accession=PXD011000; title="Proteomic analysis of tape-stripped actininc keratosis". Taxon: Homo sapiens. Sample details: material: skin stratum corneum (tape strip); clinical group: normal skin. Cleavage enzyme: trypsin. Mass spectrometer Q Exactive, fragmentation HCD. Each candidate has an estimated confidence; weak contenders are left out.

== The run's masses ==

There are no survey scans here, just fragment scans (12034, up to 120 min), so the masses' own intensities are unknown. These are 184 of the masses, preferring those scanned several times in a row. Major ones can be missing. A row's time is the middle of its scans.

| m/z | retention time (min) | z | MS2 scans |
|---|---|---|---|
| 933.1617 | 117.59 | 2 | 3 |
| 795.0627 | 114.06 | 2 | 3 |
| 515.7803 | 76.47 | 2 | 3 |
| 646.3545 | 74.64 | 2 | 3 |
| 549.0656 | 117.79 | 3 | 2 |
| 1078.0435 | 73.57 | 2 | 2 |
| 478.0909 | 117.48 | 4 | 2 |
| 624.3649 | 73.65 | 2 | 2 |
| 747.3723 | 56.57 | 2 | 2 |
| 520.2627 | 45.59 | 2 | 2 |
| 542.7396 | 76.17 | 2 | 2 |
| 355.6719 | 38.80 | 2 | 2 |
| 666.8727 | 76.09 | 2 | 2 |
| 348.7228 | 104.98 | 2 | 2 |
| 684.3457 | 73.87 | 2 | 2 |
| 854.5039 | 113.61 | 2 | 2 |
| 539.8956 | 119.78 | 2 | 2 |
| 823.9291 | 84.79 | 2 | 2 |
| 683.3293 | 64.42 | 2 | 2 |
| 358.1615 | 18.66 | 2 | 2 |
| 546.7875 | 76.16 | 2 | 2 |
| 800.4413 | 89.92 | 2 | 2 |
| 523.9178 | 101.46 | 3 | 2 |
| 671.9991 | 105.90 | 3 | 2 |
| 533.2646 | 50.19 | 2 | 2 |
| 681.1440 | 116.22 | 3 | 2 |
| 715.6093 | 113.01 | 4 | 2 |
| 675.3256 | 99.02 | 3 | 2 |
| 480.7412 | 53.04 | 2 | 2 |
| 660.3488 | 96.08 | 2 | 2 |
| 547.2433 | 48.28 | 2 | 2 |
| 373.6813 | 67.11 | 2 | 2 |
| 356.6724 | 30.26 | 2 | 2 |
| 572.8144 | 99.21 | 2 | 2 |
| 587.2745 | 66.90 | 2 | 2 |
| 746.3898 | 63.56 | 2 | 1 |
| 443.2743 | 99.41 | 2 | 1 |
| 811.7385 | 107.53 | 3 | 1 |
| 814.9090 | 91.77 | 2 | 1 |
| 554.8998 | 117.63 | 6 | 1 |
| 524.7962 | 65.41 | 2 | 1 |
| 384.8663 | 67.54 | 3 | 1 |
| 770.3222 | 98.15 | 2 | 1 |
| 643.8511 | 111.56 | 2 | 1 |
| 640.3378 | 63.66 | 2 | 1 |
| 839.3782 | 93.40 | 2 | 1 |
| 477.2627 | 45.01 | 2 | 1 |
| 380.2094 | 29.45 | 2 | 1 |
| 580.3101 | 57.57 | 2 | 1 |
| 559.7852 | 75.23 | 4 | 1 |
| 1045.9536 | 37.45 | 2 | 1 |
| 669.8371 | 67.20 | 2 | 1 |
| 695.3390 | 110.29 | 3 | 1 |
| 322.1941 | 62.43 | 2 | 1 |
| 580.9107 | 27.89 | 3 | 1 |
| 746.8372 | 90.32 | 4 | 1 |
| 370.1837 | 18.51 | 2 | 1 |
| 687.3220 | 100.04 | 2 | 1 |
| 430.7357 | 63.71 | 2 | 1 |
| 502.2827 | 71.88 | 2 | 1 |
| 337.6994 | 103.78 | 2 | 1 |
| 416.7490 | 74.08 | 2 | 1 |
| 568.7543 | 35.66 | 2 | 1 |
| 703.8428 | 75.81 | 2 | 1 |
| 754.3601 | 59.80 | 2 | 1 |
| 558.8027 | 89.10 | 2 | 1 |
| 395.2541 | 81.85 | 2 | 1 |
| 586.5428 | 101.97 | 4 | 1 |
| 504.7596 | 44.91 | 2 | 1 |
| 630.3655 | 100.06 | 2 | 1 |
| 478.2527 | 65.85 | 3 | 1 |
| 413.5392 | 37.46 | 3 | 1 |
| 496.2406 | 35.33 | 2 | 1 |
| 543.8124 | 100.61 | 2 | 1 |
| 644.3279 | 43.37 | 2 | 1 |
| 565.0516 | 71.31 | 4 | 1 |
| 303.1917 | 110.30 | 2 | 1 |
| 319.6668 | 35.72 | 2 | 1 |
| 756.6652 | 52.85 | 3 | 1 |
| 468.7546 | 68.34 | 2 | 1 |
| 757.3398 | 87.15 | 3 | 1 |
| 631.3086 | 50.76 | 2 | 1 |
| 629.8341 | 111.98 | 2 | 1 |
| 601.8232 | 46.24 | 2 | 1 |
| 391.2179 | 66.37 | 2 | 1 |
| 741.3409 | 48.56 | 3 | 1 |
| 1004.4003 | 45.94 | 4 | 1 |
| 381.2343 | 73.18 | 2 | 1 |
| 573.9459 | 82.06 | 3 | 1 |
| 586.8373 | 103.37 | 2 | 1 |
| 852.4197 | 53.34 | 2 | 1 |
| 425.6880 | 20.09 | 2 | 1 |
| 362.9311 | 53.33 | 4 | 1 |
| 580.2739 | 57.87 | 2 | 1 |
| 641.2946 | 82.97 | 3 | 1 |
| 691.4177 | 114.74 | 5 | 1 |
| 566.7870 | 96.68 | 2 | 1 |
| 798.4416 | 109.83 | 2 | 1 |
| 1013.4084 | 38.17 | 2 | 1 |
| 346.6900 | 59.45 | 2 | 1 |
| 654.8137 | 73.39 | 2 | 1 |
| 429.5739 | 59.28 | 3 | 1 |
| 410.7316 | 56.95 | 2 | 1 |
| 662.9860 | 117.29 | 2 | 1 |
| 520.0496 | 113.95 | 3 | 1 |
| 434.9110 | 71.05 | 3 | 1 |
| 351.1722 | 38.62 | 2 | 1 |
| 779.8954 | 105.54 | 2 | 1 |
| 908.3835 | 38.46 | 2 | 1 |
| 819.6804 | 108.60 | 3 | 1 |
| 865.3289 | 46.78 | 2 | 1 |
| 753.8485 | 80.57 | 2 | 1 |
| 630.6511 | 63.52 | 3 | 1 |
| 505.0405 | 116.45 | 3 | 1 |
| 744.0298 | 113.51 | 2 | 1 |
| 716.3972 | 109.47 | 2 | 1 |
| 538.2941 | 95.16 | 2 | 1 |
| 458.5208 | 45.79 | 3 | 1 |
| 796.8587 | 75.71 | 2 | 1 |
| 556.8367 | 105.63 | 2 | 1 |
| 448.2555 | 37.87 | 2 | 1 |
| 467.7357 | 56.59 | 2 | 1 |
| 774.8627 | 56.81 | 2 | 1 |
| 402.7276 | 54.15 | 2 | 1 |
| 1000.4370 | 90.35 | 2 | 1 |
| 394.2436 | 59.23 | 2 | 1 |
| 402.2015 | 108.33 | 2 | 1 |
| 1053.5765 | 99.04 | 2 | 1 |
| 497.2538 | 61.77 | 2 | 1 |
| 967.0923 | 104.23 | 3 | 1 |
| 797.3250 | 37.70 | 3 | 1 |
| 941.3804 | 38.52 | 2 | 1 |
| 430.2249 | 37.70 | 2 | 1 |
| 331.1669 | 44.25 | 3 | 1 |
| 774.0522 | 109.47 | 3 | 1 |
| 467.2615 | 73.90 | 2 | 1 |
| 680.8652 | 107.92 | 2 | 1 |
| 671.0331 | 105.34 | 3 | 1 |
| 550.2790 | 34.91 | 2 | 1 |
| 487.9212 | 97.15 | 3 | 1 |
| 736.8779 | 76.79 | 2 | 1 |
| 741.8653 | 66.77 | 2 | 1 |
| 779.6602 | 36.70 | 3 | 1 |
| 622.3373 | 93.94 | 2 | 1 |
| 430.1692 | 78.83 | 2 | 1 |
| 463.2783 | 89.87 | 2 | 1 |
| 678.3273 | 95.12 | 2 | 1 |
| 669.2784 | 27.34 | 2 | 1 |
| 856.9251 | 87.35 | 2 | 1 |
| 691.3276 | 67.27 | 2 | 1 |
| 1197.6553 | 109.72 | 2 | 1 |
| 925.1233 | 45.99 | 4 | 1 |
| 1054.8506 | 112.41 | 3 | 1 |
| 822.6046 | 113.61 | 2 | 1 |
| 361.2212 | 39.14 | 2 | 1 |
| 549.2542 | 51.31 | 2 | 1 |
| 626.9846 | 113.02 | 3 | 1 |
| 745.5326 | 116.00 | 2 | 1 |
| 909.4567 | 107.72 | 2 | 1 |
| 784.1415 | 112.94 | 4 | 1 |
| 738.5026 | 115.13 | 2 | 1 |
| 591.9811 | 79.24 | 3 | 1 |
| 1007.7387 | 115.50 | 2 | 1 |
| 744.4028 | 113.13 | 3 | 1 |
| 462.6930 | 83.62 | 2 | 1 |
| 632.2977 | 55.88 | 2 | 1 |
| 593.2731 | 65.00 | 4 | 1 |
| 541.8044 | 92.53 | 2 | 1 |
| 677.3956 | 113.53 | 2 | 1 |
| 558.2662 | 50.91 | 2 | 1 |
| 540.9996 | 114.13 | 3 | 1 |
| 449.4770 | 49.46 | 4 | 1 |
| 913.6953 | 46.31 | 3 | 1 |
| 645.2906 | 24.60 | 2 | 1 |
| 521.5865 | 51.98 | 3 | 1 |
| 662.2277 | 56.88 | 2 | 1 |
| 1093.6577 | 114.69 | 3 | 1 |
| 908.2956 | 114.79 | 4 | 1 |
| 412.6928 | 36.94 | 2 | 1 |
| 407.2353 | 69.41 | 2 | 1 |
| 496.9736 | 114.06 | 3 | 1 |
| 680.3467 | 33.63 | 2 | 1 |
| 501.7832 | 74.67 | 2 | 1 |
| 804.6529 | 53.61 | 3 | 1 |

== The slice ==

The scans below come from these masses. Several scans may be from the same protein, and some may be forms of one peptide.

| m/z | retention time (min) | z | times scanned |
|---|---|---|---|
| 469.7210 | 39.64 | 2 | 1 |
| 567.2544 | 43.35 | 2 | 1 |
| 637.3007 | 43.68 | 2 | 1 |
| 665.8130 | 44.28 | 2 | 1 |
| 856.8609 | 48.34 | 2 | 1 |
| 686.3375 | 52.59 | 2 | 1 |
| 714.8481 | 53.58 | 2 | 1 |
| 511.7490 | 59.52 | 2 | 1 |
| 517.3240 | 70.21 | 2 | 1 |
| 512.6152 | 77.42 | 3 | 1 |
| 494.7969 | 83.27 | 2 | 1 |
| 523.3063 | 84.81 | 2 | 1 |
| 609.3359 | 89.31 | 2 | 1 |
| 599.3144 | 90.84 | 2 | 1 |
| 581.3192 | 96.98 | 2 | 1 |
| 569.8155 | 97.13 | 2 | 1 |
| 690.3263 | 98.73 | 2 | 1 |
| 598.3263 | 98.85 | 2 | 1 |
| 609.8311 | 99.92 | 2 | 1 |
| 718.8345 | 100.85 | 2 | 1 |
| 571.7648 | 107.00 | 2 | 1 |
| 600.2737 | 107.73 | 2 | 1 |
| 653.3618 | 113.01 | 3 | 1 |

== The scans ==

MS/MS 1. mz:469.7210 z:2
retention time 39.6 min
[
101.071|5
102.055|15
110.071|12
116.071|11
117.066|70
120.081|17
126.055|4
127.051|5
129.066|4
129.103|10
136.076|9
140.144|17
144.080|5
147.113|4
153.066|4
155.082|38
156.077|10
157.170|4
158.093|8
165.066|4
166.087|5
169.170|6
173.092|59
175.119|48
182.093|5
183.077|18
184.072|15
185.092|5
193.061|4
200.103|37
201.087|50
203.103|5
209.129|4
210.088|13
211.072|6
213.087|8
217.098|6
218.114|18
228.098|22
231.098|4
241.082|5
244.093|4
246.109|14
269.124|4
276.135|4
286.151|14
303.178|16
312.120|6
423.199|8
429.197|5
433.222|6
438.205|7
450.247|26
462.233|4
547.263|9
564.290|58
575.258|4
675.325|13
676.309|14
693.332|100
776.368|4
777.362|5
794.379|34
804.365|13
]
Candidates: {"[+57.0215]-STENFQR": "good"}
From: Alpha-2-macroglobulin-like protein 1 (A2ML1, A8K2U0)
Interpreted peaks:
- y5, 693.332
- a1, 117.066
- y4, 564.290
- y1, 175.119
- y6, 794.379
- y3, 450.247
- b2-H2O, 228.098
- a2, 218.114
- imm(F), 120.081
- y2, 303.178
- imm(E), 102.055
- y5-NH3, 676.309
- y2-NH3, 286.151
- b2, 246.109
- y5-H2O, 675.325
- y4-NH3, 547.263
- TE-H2O internal, 213.087
- y1-NH3, 158.093
- y3-NH3, 433.222
- imm(Q), 101.071
- TE-CO internal, 203.103
- EN internal, 244.093
- TE internal, 231.098
- y6-H2O, 776.368
- FQ internal, 276.135

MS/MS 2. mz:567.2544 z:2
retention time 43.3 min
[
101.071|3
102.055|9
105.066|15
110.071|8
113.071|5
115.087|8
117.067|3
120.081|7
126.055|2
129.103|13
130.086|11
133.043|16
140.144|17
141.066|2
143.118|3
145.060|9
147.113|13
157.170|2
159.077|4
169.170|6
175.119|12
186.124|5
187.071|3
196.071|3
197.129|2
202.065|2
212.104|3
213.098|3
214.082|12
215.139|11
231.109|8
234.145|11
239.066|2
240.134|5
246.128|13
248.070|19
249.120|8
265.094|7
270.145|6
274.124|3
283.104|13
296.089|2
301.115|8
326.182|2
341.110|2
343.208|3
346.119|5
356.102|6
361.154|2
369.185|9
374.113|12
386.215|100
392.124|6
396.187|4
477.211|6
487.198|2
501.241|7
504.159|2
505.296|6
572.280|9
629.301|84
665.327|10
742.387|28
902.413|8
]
Candidates: {"GSSC[+57.0215]IGADPNR": "firm"}
From: Carboxypeptidase A4 (CPA4, Q9UI42)
Interpreted peaks:
- y3, 386.215
- y6, 629.301
- y7, 742.387
- SC[+57.0215] internal, 248.070
- imm(C(cam)), 133.043
- C[+57.0215]I-CO internal, 246.128
- b3-H2O, 214.082
- y1, 175.119
- b4-H2O, 374.113
- y5, 572.280
- y3-NH3, 369.185
- b2, 145.060
- y8, 902.413
- y4, 501.241
- b4, 392.124
- AD-CO internal, 159.077
- a2, 117.067
- PN internal, 212.104
- AD internal, 187.071
- C[+57.0215]I internal, 274.124
- b5-H2O, 487.198
- SC[+57.0215]I internal, 361.154

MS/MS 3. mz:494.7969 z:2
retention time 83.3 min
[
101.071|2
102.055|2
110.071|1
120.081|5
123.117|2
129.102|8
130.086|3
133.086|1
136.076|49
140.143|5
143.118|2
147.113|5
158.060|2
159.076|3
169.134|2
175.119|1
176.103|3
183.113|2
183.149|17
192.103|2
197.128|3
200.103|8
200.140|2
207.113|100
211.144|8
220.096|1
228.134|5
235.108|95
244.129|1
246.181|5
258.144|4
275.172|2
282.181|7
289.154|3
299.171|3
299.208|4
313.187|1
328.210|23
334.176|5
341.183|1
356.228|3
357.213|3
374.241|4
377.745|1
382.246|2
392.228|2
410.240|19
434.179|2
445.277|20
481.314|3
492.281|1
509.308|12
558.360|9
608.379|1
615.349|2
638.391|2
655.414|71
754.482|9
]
Candidates: {"AYVPIAQVK": "firm"}
From: Transmembrane glycoprotein NMB (GPNMB, Q14956)
Interpreted peaks:
- a2, 207.113
- b2, 235.108
- y6, 655.414
- imm(Y), 136.076
- y6^2, 328.210
- y4, 445.277
- PIAQ internal, 410.240
- PI-CO internal, 183.149
- PIAQV internal, 509.308
- y7, 754.482
- y5, 558.360
- PI internal, 211.144
- y1-H2O, 129.102
- AQ internal, 200.103
- PIA internal, 282.181
- QV internal, 228.134
- b3, 334.176
- y2, 246.181
- y1, 147.113
- y3, 374.241
- AQV internal, 299.171
- y3-NH3, 357.213
- y3-H2O, 356.228
- y1-NH3, 130.086
- VP internal, 197.128
- b6, 615.349
- imm(Q), 101.071
- QV-CO internal, 200.140
- VP-CO internal, 169.134
- y6-NH3, 638.391
- IAQ internal, 313.187
- y7^2, 377.745

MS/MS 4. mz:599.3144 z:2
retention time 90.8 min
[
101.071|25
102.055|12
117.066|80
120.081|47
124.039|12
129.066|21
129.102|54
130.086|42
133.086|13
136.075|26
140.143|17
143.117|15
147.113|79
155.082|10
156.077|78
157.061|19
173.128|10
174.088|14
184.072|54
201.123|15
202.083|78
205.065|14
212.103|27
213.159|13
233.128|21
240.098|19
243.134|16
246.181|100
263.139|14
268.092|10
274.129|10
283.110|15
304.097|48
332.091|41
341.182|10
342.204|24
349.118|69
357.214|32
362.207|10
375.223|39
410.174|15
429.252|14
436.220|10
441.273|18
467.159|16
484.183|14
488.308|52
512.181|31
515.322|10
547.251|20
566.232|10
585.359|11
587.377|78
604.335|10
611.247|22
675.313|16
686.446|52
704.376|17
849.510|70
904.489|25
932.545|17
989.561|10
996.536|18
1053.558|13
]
Candidates: {"[+57.0215]-SGM[+15.9949]YVVIEVK": "good"}
From: Gamma-glutamylcyclotransferase (GGCT, O75223)
Interpreted peaks:
- y2, 246.181
- a1, 117.066
- y1, 147.113
- y5, 587.377
- b2, 202.083
- y7, 849.510
- b3, 349.118
- b2-H2O, 184.072
- y1-H2O, 129.102
- y6, 686.446
- y4, 488.308
- y1-NH3, 130.086
- y3, 375.223
- y3-H2O, 357.214
- b4, 512.181
- imm(Y), 136.075
- VIE internal, 342.204
- b5, 611.247
- b5-CH4SO, 547.251
- y8, 996.536
- VVIE internal, 441.273
- y8-CH4SO, 932.545
- IE internal, 243.134
- M[+15.9949]YV internal, 410.174
- YV internal, 263.139
- a4, 484.183
- GM[+15.9949] internal, 205.065
- a2, 174.088
- VI internal, 213.159
- y9, 1053.558
- imm(E), 102.055
- y9-CH4SO, 989.561
- YVV internal, 362.207

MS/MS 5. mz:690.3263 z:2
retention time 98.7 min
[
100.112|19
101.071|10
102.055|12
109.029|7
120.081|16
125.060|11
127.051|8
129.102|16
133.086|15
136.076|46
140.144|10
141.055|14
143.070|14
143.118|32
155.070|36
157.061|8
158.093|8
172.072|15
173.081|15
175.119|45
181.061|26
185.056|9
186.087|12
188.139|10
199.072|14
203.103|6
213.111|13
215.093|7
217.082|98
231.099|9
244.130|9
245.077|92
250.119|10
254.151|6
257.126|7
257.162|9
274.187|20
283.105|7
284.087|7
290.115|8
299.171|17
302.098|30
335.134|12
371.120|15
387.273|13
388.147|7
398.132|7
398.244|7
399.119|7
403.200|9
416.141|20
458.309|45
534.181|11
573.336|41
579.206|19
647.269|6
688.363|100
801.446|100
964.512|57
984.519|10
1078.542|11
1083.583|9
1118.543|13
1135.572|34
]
Candidates: {"DEGNYLDDALVR": "firm"}
From: Annexin A4 (ANXA4, P09525)
Interpreted peaks:
- y7, 801.446
- y6, 688.363
- a2, 217.082
- b2, 245.077
- y8, 964.512
- imm(Y), 136.076
- y1, 175.119
- y4, 458.309
- y5, 573.336
- y10, 1135.572
- b3, 302.098
- b4, 416.141
- y2, 274.187
- b5, 579.206
- GN internal, 172.072
- y10-NH3, 1118.543
- y3, 387.273
- GNY internal, 335.134
- imm(E), 102.055
- y2-NH3, 257.162
- y1-NH3, 158.093
- b4-NH3, 399.119
- b4-H2O, 398.132
- a4, 388.147
- b3-H2O, 284.087

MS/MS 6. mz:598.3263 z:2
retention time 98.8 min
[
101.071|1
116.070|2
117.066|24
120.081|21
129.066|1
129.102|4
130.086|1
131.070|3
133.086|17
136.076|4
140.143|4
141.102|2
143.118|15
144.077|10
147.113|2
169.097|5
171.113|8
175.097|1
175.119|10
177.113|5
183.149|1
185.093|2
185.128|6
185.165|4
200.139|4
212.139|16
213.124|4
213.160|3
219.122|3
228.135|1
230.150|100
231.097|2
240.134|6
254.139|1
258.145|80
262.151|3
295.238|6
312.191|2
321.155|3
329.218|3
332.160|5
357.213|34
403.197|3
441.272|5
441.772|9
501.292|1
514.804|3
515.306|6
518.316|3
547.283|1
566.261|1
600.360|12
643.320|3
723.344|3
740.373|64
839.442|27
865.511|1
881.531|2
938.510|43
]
Candidates: {"[+57.0215]-SLVVPAYAYR": "fair"}
From: Sialidase-2 (NEU2, Q9Y3R4), if the peptide is right
Interpreted peaks:
- a2, 230.150
- b2, 258.145
- y6, 740.373
- y8, 938.510
- b3, 357.213
- y7, 839.442
- a1, 117.066
- y1, 175.119
- b2-H2O, 240.134
- PA internal, 169.097
- PAY internal, 332.160
- imm(Y), 136.076
- LV-CO internal, 185.165
- y6-NH3, 723.344
- PAYA internal, 403.197
- y5, 643.320
- y2-NH3, 321.155
- LV internal, 213.160
- a3, 329.218
- PA-CO internal, 141.102
- PAYAY internal, 566.261

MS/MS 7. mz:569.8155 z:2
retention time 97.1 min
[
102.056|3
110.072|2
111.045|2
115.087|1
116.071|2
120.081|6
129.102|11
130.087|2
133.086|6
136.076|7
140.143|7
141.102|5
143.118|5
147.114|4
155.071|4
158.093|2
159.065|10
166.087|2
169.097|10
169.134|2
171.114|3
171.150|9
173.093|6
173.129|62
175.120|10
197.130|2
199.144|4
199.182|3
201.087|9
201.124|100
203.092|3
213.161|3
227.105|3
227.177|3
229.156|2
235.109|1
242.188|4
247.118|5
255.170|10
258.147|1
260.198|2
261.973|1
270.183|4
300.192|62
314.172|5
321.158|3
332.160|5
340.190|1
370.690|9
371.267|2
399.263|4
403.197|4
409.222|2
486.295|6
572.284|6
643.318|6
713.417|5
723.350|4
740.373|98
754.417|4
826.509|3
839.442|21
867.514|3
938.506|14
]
Candidates: {"SLVVPAYAYR": "firm"}
From: Sialidase-2 (NEU2, Q9Y3R4)
Interpreted peaks:
- b2, 201.124
- y6, 740.373
- b3, 300.192
- a2, 173.129
- y7, 839.442
- y8, 938.506
- y1, 175.120
- PA internal, 169.097
- y6^2, 370.690
- VV-CO internal, 171.150
- imm(Y), 136.076
- y4, 572.284
- y5, 643.318
- PA-CO internal, 141.102
- PAY internal, 332.160
- VV internal, 199.144
- y6-NH3, 723.350
- PAYA internal, 403.197
- b4, 399.263
- LV internal, 213.161
- y2-NH3, 321.158
- y3, 409.222
- VP-CO internal, 169.134
- y1-NH3, 158.093
- VP internal, 197.130
- a4, 371.267
- AY internal, 235.109
Probable co-eluting peptide: AELIVQPELK (2+, m/z 570.34): y1 147.114, b2 201.087, y2 260.198, b3 314.172, y4 486.295, y6 713.417, y7 826.509

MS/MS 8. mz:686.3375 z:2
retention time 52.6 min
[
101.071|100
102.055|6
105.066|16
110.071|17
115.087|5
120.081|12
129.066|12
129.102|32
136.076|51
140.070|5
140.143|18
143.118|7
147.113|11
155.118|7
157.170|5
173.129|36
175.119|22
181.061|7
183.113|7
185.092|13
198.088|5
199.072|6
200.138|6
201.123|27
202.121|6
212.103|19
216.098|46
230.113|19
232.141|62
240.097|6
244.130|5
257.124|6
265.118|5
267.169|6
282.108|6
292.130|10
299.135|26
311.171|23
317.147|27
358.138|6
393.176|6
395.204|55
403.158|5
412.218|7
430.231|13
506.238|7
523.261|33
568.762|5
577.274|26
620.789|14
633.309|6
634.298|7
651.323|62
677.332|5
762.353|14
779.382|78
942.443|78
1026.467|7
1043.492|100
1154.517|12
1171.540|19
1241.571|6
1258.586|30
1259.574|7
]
Candidates: {"ISQTYQQQYGR": "firm"}
From: Annexin A4 (ANXA4, P09525)
Interpreted peaks:
- y8, 1043.492
- imm(Q), 101.071
- y6, 779.382
- y7, 942.443
- y2, 232.141
- y5, 651.323
- y3, 395.204
- imm(Y), 136.076
- SQ internal, 216.098
- a2, 173.129
- y4, 523.261
- y10, 1258.586
- b2, 201.123
- SQT internal, 317.147
- SQT-H2O internal, 299.135
- y9-H2O^2, 577.274
- b3-H2O, 311.171
- y1, 175.119
- QT-H2O internal, 212.103
- QT internal, 230.113
- y9, 1171.540
- y6-NH3, 762.353
- y10-H2O^2, 620.789
- b4, 430.231
- y9-NH3, 1154.517
- YQ internal, 292.130
- y4-NH3, 506.238
- b4-H2O, 412.218
- y8-NH3, 1026.467
- y5-NH3, 634.298
- b2-H2O, 183.113
- QTY internal, 393.176
- QQ internal, 257.124
- p-H2O^2, 677.332
- TY internal, 265.118
- SQ-H2O internal, 198.088

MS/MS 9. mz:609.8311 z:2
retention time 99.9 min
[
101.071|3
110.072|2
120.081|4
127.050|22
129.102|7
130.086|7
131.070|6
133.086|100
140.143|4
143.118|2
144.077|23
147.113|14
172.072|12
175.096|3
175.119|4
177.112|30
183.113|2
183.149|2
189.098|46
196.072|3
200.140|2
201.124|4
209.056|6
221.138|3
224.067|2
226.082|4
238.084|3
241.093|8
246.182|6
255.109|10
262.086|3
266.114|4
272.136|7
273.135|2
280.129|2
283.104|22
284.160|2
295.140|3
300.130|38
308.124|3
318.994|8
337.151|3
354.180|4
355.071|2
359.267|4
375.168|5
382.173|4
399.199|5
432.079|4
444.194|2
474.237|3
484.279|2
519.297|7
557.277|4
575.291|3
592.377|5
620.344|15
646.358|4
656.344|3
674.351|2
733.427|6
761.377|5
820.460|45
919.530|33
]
Candidates: {"[+57.0215]-NQVSLTC[+57.0215]LVK": "good"}
From: Immunoglobulin gamma-1 heavy chain (P0DOX5) (or a close relative)
Interpreted peaks:
- y7, 820.460
- b2, 300.130
- y8, 919.530
- a1, 144.077
- b2-NH3, 283.104
- y5, 620.344
- y1, 147.113
- b1, 172.072
- y1-NH3, 130.086
- y4, 519.297
- y1-H2O, 129.102
- a2, 272.136
- y6, 733.427
- y2, 246.182
- b3, 399.199
- LTC[+57.0215] internal, 375.168
- b3-NH3, 382.173
- SL internal, 201.124
- y3, 359.267
- imm(Q), 101.071
- TC[+57.0215] internal, 262.086
- TC[+57.0215]LV internal, 474.237
- SL-H2O internal, 183.113

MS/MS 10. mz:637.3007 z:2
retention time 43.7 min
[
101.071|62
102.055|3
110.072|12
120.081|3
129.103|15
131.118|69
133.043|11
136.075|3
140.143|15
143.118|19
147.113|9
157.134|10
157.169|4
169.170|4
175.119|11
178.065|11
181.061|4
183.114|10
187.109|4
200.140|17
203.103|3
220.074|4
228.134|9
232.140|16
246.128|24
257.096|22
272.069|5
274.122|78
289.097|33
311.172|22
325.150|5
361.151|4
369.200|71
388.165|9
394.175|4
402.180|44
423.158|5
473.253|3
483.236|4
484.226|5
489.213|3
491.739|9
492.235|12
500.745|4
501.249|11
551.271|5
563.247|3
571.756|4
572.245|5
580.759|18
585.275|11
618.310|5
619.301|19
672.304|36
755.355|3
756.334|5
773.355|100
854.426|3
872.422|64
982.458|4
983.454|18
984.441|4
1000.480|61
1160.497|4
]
Candidates: {"LC[+57.0215]QVTSTDHGR": "firm"}
From: Sialidase-2 (NEU2, Q9Y3R4)
Interpreted peaks:
- y7, 773.355
- b2, 274.122
- y3, 369.200
- y8, 872.422
- imm(Q), 101.071
- y9, 1000.480
- b3, 402.180
- y6, 672.304
- C[+57.0215]Q internal, 289.097
- a2, 246.128
- y10^2, 580.759
- y9-NH3, 983.454
- QV-CO internal, 200.140
- y2, 232.140
- imm(H), 110.072
- y9-NH3^2, 492.235
- y5, 585.275
- b4, 501.249
- imm(C(cam)), 133.043
- y1, 175.119
- C[+57.0215]QV internal, 388.165
- QV internal, 228.134
- y9-H2O^2, 491.739
- y4, 484.226
- y10-NH3^2, 572.245
- y7-NH3, 756.334
- b4-H2O, 483.236
- y10-H2O^2, 571.756
- y9^2, 500.745
- a4, 473.253
- C[+57.0215]QVT internal, 489.213

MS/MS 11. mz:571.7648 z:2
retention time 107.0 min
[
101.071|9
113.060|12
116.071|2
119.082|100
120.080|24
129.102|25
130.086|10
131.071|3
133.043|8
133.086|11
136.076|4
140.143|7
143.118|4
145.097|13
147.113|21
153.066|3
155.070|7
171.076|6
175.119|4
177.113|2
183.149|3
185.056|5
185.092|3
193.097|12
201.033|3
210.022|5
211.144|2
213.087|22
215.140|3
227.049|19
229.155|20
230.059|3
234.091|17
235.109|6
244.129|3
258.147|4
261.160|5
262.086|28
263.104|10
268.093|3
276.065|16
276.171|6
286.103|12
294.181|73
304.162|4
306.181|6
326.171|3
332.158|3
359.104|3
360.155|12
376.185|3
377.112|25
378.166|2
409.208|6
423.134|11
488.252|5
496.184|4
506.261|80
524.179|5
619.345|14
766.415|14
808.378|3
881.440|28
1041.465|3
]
Candidates: {"TC[+57.0215]DFLPDFK": "firm"}
From: Serpin B8 (SERPINB8, P50452)
Interpreted peaks:
- y4, 506.261
- y2, 294.181
- b2, 262.086
- y7, 881.440
- y1-H2O, 129.102
- b3, 377.112
- imm(F), 120.080
- PD internal, 213.087
- y1, 147.113
- a2, 234.091
- C[+57.0215]D internal, 276.065
- y6, 766.415
- y5, 619.345
- PDF internal, 360.155
- C[+57.0215]DF internal, 423.134
- y1-NH3, 130.086
- DF internal, 263.104
- imm(C(cam)), 133.043
- y3, 409.208
- y2-H2O, 276.171
- DF-CO internal, 235.109
- b4, 524.179
- y4-H2O, 488.252
- FL internal, 261.160
- a4, 496.184
- DFL internal, 376.185
- y8, 1041.465
- LP-CO internal, 183.149
- b3-H2O, 359.104
- PD-CO internal, 185.092
- LPD internal, 326.171
- LP internal, 211.144

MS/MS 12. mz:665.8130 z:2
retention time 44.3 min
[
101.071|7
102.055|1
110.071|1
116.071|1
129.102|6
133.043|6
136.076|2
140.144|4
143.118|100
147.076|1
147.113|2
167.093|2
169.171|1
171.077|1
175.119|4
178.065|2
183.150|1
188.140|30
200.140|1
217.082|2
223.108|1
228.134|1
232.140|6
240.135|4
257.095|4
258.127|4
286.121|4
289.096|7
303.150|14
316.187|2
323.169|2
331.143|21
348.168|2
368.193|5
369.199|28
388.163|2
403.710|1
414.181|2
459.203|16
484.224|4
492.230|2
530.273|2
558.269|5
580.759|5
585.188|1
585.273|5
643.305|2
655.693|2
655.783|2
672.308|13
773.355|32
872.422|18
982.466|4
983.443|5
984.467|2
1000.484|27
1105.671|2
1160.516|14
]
Relative to scan 10, the neutral mass is about 57.02 Da heavier. Recurring here: that scan's y3, y4, y5, y6, y7, y8, y9 and y10^2. Moved by the same mass: that scan's b2 to 331.143, b3 to 459.203, b4 to 558.269.
Candidates: {"[+57.0215]-LC[+57.0215]QVTSTDHGR": "good"}
From: Sialidase-2 (NEU2, Q9Y3R4)
Interpreted peaks:
- a1, 143.118
- y7, 773.355
- y3, 369.199
- y9, 1000.484
- b2, 331.143
- y8, 872.422
- b3, 459.203
- y10, 1160.516
- a2, 303.150
- y6, 672.308
- C[+57.0215]Q internal, 289.096
- imm(Q), 101.071
- y2, 232.140
- imm(C(cam)), 133.043
- y9-NH3, 983.443
- y10^2, 580.759
- b4, 558.269
- y5, 585.273
- y1, 175.119
- y4, 484.224
- y9-H2O, 982.466
- y9-NH3^2, 492.230
- TD internal, 217.082
- a4, 530.273
- C[+57.0215]QV internal, 388.163
- imm(H), 110.071
- QV-CO internal, 200.140
- QV internal, 228.134

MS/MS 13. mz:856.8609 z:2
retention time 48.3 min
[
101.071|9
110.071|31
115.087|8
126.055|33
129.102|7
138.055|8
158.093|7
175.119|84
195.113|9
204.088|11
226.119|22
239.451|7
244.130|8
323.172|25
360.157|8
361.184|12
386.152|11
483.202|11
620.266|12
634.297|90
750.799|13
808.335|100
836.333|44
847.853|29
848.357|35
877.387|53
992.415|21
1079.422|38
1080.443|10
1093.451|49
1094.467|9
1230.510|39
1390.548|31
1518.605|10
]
Candidates: {"PPQC[+57.0215]HTDQDC[+57.0215]LGER": "firm"}
From: WAP four-disulfide core domain protein 12 (WFDC12, Q8WWY7)
Interpreted peaks:
- y13^2, 808.335
- y5, 634.297
- y1, 175.119
- y7, 877.387
- y9, 1093.451
- b7, 836.333
- y10, 1230.510
- b9, 1079.422
- p-NH3^2, 848.357
- y11, 1390.548
- imm(H), 110.071
- p-H2O^2, 847.853
- b3, 323.172
- PQ internal, 226.119
- y8, 992.415
- y12-H2O^2, 750.799
- y3, 361.184
- b5, 620.266
- b4, 483.202
- PQC[+57.0215] internal, 386.152
- y12, 1518.605
- imm(Q), 101.071
- b2, 195.113
- y1-NH3, 158.093

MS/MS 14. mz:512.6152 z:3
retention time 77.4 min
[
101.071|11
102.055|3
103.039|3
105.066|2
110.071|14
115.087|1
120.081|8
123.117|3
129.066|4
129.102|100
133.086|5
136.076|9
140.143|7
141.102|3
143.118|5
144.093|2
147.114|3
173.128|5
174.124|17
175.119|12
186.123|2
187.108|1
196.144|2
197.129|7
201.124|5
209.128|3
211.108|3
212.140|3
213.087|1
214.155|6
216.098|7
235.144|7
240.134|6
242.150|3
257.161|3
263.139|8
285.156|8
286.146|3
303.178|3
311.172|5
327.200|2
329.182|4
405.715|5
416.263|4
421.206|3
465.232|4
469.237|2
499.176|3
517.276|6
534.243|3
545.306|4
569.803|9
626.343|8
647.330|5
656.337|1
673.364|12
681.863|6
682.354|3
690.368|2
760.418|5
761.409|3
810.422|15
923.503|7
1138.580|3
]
Candidates: {"[+57.0215]-VQISQLHQEIQR": "good"}
From: Keratin, type II cytoskeletal 78 (KRT78, Q8N1N4) (or a close relative)
Interpreted peaks:
- a1, 129.102
- y6, 810.422
- imm(H), 110.071
- y1, 175.119
- y5, 673.364
- imm(Q), 101.071
- y9^2, 569.803
- y10^2, 626.343
- b2, 285.156
- SQ internal, 216.098
- y7, 923.503
- QI-CO internal, 214.155
- y11-NH3^2, 681.863
- y8-H2O^2, 517.276
- y6^2, 405.715
- IS internal, 201.124
- QIS-H2O internal, 311.172
- IS-CO internal, 173.128
- y4, 545.306
- y3, 416.263
- QIS internal, 329.182
- imm(E), 102.055
- y2, 303.178
- QI internal, 242.150
- a2, 257.161
- y11^2, 690.368
- y5-NH3, 656.337

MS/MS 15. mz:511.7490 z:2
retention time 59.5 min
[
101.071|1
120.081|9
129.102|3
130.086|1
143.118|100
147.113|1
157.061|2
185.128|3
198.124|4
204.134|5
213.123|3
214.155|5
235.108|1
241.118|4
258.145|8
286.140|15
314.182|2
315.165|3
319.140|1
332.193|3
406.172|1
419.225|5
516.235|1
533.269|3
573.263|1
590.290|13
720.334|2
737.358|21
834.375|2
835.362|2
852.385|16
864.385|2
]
Candidates: {"[+57.0215]-LDFGNSQGK": "good"}
From: Gamma-glutamylcyclotransferase (GGCT, O75223)
Interpreted peaks:
- a1, 143.118
- y7, 737.358
- y8, 852.385
- b2, 286.140
- y6, 590.290
- imm(F), 120.081
- a2, 258.145
- y2, 204.134
- y4, 419.225
- y3, 332.193
- y1-H2O, 129.102
- y3-NH3, 315.165
- y5, 533.269
- y8-NH3, 835.362
- y7-NH3, 720.334
- y3-H2O, 314.182
- y8-H2O, 834.375
- y6-NH3, 573.263
- y1, 147.113
- imm(Q), 101.071
- FGNS internal, 406.172
- FGN internal, 319.140
- y1-NH3, 130.086

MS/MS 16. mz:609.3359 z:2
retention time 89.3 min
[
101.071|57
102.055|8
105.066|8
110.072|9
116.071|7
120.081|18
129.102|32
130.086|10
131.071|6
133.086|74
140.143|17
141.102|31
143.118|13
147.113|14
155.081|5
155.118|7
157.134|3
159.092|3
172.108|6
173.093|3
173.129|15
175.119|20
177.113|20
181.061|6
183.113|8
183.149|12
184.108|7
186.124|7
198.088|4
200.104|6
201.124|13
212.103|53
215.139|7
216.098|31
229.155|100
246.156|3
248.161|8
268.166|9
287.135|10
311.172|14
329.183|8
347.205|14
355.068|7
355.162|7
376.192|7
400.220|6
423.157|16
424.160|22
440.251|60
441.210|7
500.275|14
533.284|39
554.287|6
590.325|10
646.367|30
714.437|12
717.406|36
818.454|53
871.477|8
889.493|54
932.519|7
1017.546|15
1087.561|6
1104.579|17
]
Candidates: {"ISQATAIWTAR": "firm"}
From: Carboxypeptidase A4 (CPA4, Q9UI42)
Interpreted peaks:
- imm(Q), 101.071
- y8, 889.493
- y7, 818.454
- y4, 533.284
- y6, 717.406
- y5, 646.367
- y1, 175.119
- y10, 1104.579
- a2, 173.129
- y9, 1017.546
- b3-H2O, 311.172
- y3, 347.205
- y9-H2O^2, 500.275
- b2, 201.124
- SQA internal, 287.135
- b8, 871.477
- b3, 329.183
- b2-H2O, 183.113
- b4, 400.220
- y10-NH3, 1087.561
- imm(W), 159.092
- y2, 246.156

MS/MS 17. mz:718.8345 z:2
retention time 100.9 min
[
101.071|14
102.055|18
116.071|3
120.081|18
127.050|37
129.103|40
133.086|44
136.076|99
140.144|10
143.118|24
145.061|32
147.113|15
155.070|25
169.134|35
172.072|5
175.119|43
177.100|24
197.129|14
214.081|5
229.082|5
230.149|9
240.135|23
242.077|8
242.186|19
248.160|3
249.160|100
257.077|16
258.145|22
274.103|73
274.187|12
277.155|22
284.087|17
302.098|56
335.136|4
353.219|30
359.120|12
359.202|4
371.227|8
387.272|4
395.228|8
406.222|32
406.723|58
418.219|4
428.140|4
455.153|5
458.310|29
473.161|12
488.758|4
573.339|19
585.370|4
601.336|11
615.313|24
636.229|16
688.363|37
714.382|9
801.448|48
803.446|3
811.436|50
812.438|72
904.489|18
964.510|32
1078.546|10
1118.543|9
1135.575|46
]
Candidates: {"DE[+57.0215]GNYLDDALVR": "speculative", "[+57.0215]-DEGNYLDDALVR": "speculative", "D[+57.0215]EGNYLDDALVR": "speculative"}
The doubt is over which residue is modified.
From: Annexin A4 (ANXA4, P09525), if the peptide is right
Interpreted peaks (top candidate):
- imm(Y), 136.076
- a2, 274.103
- b2, 302.098
- y7, 801.448
- y10, 1135.575
- y1, 175.119
- y6, 688.363
- y8, 964.510
- y4, 458.310
- y5, 573.339
- b2-H2O, 284.087
- b5, 636.229
- b4, 473.161
- y2, 274.187
- b3, 359.120
- y9, 1078.546
- y10-NH3, 1118.543
- b4-H2O, 455.153
- GNY internal, 335.136
- y3, 387.272

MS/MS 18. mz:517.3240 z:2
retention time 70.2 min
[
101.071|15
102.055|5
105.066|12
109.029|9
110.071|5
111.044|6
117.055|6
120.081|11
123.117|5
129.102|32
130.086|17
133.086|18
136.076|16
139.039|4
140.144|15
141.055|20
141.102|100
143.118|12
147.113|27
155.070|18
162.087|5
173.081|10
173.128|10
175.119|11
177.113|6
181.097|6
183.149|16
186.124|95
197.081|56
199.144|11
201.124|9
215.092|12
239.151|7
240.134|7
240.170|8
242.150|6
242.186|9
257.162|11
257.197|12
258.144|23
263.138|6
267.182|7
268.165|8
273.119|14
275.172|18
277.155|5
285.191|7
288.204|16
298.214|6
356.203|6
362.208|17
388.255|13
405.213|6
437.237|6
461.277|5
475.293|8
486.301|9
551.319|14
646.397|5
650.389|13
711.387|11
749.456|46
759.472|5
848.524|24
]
Candidates: {"[+57.0215]-KVVVYLQK": "good"}
From: Dipeptidyl peptidase 1 (CTSC, P53634)
Interpreted peaks:
- b1, 186.124
- y6, 749.456
- y1-H2O, 129.102
- y1, 147.113
- y7, 848.524
- y2-NH3, 258.144
- y2, 275.172
- VVY internal, 362.208
- y1-NH3, 130.086
- imm(Y), 136.076
- imm(Q), 101.071
- y4, 551.319
- y3, 388.255
- y5, 650.389
- a2, 257.197
- y2-H2O, 257.162
- VVYL internal, 475.293
- b2-NH3, 268.165
- b2, 285.191
- b2-H2O, 267.182
- YLQ internal, 405.213
- VVV internal, 298.214
- b5, 646.397
- VVVY internal, 461.277
- b6, 759.472

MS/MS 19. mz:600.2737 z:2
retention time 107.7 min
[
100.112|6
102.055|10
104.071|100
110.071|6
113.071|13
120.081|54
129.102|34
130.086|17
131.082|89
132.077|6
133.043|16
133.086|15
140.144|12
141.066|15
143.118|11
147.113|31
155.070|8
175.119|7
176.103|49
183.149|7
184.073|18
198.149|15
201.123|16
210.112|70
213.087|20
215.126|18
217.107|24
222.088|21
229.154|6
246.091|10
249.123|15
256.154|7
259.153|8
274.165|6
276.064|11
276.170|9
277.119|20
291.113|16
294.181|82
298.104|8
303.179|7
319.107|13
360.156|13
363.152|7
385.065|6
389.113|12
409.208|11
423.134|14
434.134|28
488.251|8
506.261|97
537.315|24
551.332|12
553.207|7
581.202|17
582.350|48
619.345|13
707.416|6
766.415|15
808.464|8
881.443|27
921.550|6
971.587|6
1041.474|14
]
Against scan 11, the neutral mass is about 57.02 Da heavier. Recurring here: scan 11's y1, y2, y3, y4, y5, y6, y7 and y8. Moved by the same mass: that scan's b2 to 319.107, b3 to 434.134, b4 to 581.202.
Candidates: {"[+57.0215]-TC[+57.0215]DFLPDFK": "good"}
From: Serpin B8 (SERPINB8, P50452)
Interpreted peaks:
- y4, 506.261
- a1, 131.082
- y2, 294.181
- imm(F), 120.081
- y1-H2O, 129.102
- y1, 147.113
- b3, 434.134
- y7, 881.443
- PD internal, 213.087
- b4, 581.202
- y1-NH3, 130.086
- imm(C(cam)), 133.043
- a2, 291.113
- y6, 766.415
- C[+57.0215]DF internal, 423.134
- y8, 1041.474
- b2, 319.107
- PDF internal, 360.156
- y5, 619.345
- C[+57.0215]D internal, 276.064
- y3, 409.208
- y2-H2O, 276.170
- y4-H2O, 488.251
- a4, 553.207

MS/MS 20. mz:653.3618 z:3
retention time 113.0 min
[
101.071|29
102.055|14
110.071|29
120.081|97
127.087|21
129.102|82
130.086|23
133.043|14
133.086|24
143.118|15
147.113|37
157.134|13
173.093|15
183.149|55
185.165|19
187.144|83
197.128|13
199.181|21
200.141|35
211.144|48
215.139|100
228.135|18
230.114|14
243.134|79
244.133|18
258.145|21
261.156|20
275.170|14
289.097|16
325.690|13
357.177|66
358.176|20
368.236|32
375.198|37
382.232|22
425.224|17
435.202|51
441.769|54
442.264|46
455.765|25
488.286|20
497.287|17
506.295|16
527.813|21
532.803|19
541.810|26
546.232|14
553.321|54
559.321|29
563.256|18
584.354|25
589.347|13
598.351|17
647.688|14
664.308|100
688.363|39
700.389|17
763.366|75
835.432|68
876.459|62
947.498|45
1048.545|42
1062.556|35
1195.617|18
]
Candidates: {"[+57.0215]-RPNKPLFTALVTQC[+57.0215]QK": "fair"}
From: NAD(P)H-hydrate epimerase (NAXE, Q8NCW5), if the peptide is right
Interpreted peaks:
- y5, 664.308
- imm(F), 120.081
- y1-H2O, 129.102
- y7, 876.459
- PL-CO internal, 183.149
- b4, 553.321
- y3, 435.202
- PL internal, 211.144
- LVTQ internal, 442.264
- y8, 947.498
- y9, 1048.545
- y1, 147.113
- imm(Q), 101.071
- b9^2, 541.810
- b7^2, 455.765
- y1-NH3, 130.086
- b6^2, 382.232
- y2-NH3, 258.145
- b9-H2O^2, 532.803
- y10, 1195.617
- y4, 563.256
- b3, 425.224
- b8-H2O^2, 497.287
- b10^2, 598.351
- QC[+57.0215] internal, 289.097
- b8^2, 506.295
- TA internal, 173.093
- imm(C(cam)), 133.043
- TQ internal, 230.114
- y4-NH3, 546.232
- p-NH3^3, 647.688
- y2, 275.170
- b10-H2O^2, 589.347
- b5^2, 325.690

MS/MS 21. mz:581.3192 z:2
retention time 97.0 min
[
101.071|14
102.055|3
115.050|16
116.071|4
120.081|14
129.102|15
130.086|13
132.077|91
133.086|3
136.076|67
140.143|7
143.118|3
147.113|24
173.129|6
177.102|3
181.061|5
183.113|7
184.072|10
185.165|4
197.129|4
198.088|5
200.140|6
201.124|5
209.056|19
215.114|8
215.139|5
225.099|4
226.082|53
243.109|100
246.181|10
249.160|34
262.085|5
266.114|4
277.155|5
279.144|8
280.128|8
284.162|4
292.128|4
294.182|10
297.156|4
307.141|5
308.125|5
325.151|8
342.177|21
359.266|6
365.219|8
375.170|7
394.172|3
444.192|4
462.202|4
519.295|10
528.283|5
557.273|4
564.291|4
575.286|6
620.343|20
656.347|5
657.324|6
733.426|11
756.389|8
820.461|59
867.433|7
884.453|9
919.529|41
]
Against scan 9, the neutral mass is about 57.02 Da lighter. Shared peaks include scan 9's y1, y2, y3, y4, y5, y6, y7 and y8. Moved by the same mass: that scan's b2 to 243.109, b3 to 342.177.
Candidates: {"NQVSLTC[+57.0215]LVK": "firm"}
From: Immunoglobulin gamma-1 heavy chain (P0DOX5) (or a close relative)
Interpreted peaks:
- b2, 243.109
- y7, 820.461
- b2-NH3, 226.082
- y8, 919.529
- y1, 147.113
- b3, 342.177
- y5, 620.343
- y1-H2O, 129.102
- imm(Q), 101.071
- y1-NH3, 130.086
- y6, 733.426
- y4, 519.295
- y2, 246.181
- a2, 215.114
- b3-NH3, 325.151
- LTC[+57.0215] internal, 375.170
- SL-H2O internal, 183.113
- SL-CO internal, 173.129
- y3, 359.266
- SL internal, 201.124
- TC[+57.0215] internal, 262.085
- LT internal, 215.139
- b2-H2O, 225.099
- SLTC[+57.0215] internal, 462.202
- LT-H2O internal, 197.129

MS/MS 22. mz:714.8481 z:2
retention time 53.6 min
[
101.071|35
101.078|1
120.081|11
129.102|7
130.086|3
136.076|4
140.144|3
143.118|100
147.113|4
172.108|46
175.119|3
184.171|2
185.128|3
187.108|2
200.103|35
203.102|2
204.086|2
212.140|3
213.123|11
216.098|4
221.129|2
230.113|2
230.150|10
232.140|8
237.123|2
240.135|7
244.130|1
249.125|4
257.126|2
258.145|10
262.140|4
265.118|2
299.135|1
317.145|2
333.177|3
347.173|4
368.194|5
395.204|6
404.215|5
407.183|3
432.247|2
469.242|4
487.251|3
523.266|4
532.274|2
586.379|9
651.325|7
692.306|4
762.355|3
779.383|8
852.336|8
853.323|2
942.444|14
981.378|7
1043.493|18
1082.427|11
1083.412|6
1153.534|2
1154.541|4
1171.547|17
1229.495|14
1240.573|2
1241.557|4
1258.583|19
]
Compared with scan 8, the neutral mass is about 57.02 Da heavier. The peaks in common include that scan's y3, y4, y5, y6, y7, y8, y9 and y10. Moved by the same mass: scan 8's b2 to 258.145, b4 to 487.251.
Candidates: {"[+57.0215]-ISQTYQQQYGR": "fair"}
From: Annexin A4 (ANXA4, P09525), if the peptide is right
Interpreted peaks:
- a1, 143.118
- imm(Q), 101.071
- y10, 1258.583
- y8, 1043.493
- y9, 1171.547
- y7, 942.444
- a2, 230.150
- b2, 258.145
- y6, 779.383
- y2, 232.140
- y5, 651.325
- b2-H2O, 240.135
- y3, 395.204
- b3-H2O, 368.194
- b4-H2O, 469.242
- imm(Y), 136.076
- y10-NH3, 1241.557
- y4, 523.266
- SQ internal, 216.098
- y1, 175.119
- b4, 487.251
- y6-NH3, 762.355
- TY internal, 265.118
- y9-H2O, 1153.534
- TY-CO internal, 237.123
- y10-H2O, 1240.573
- QT internal, 230.113
- SQT internal, 317.145
- QQ internal, 257.126
- SQT-H2O internal, 299.135

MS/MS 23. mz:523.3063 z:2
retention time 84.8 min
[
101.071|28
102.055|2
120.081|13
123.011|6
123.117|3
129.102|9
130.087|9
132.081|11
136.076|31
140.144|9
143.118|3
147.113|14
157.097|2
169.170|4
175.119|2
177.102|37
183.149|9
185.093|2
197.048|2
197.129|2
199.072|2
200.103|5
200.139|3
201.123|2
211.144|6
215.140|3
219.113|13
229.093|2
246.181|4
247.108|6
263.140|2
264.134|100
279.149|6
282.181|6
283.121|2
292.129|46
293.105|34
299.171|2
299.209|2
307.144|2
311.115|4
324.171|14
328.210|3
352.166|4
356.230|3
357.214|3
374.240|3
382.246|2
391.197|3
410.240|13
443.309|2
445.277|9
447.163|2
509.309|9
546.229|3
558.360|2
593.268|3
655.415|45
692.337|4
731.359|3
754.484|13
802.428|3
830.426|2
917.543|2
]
Against scan 3, this peptide measures about 57.02 Da heavier. Recurring here: that scan's y1, y2, y3, y4, y5, y6, y6^2 and y7. Moved by the same mass: scan 3's b2 to 292.129, b3 to 391.197.
Candidates: {"[+57.0215]-AYVPIAQVK": "good"}
From: Transmembrane glycoprotein NMB (GPNMB, Q14956)
Interpreted peaks:
- a2, 264.134
- b2, 292.129
- y6, 655.415
- imm(Y), 136.076
- a1, 101.071
- y1, 147.113
- PIAQ internal, 410.240
- y7, 754.484
- PI-CO internal, 183.149
- y1-NH3, 130.087
- PIAQV internal, 509.309
- y4, 445.277
- y1-H2O, 129.102
- PIA internal, 282.181
- PI internal, 211.144
- AQ internal, 200.103
- y2, 246.181
- y6^2, 328.210
- b3, 391.197
- y3-H2O, 356.230
- y3, 374.240
- y3-NH3, 357.214
- VP internal, 197.129
- AQV internal, 299.171
- y5, 558.360
- YV internal, 263.140
- y8, 917.543

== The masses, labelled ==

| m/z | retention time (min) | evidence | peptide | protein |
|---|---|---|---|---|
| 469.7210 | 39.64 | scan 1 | [+57.0215]-STENFQR | A2ML1 |
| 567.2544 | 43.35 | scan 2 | GSSC[+57.0215]IGADPNR | CPA4 |
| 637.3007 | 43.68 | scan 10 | LC[+57.0215]QVTSTDHGR | NEU2 |
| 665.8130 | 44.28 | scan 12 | [+57.0215]-LC[+57.0215]QVTSTDHGR | NEU2 |
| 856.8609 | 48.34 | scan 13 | PPQC[+57.0215]HTDQDC[+57.0215]LGER | WFDC12 |
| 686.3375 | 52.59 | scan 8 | ISQTYQQQYGR | ANXA4 |
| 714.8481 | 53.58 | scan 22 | [+57.0215]-ISQTYQQQYGR (uncertain) | ANXA4, if the peptide is right |
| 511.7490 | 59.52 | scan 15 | [+57.0215]-LDFGNSQGK | GGCT |
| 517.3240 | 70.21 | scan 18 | [+57.0215]-KVVVYLQK | CTSC |
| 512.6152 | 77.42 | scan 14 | [+57.0215]-VQISQLHQEIQR | KRT78 (or a close relative) |
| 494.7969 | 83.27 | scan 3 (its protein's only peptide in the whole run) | AYVPIAQVK | GPNMB (rests on one peptide) |
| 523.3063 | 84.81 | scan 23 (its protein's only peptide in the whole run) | [+57.0215]-AYVPIAQVK | GPNMB (rests on one peptide) |
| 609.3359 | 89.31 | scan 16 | ISQATAIWTAR | CPA4 |
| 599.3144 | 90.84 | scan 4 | [+57.0215]-SGM[+15.9949]YVVIEVK | GGCT |
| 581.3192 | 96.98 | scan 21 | NQVSLTC[+57.0215]LVK | Immunoglobulin gamma-1 heavy chain (P0DOX5) (or a close relative) |
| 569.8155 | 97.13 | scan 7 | SLVVPAYAYR | NEU2 |
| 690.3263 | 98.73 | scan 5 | DEGNYLDDALVR | ANXA4 |
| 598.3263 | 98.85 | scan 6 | [+57.0215]-SLVVPAYAYR (uncertain) | NEU2, if the peptide is right |
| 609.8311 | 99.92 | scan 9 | [+57.0215]-NQVSLTC[+57.0215]LVK | Immunoglobulin gamma-1 heavy chain (P0DOX5) (or a close relative) |
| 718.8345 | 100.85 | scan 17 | DE[+57.0215]GNYLDDALVR (only a guess) | ANXA4, if the peptide is right |
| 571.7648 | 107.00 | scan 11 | TC[+57.0215]DFLPDFK | SERPINB8 |
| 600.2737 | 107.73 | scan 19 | [+57.0215]-TC[+57.0215]DFLPDFK | SERPINB8 |
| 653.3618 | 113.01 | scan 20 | [+57.0215]-RPNKPLFTALVTQC[+57.0215]QK (uncertain) | NAXE, if the peptide is right |

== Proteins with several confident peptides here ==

- Scans 2 and 16: 2 peptides of Carboxypeptidase A4 (CPA4, Q9UI42). These scans cover residues 186-196 and 247-257 of its 421 residues.
- Scans 4 and 15: 2 peptides of Gamma-glutamylcyclotransferase (GGCT, O75223). These scans cover residues 51-59 and 102-111 of its 188 residues.
- Scans 5 and 8: 2 peptides of Annexin A4 (ANXA4, P09525). These scans cover residues 124-134 and 161-172 of its 319 residues. Scans 17 and 22 may belong here too.
- Scans 7, 10 and 12: 2 peptides of Sialidase-2 (NEU2, Q9Y3R4). These scans cover residues 124-134 and 173-182 of its 380 residues. Scan 6 may belong here too.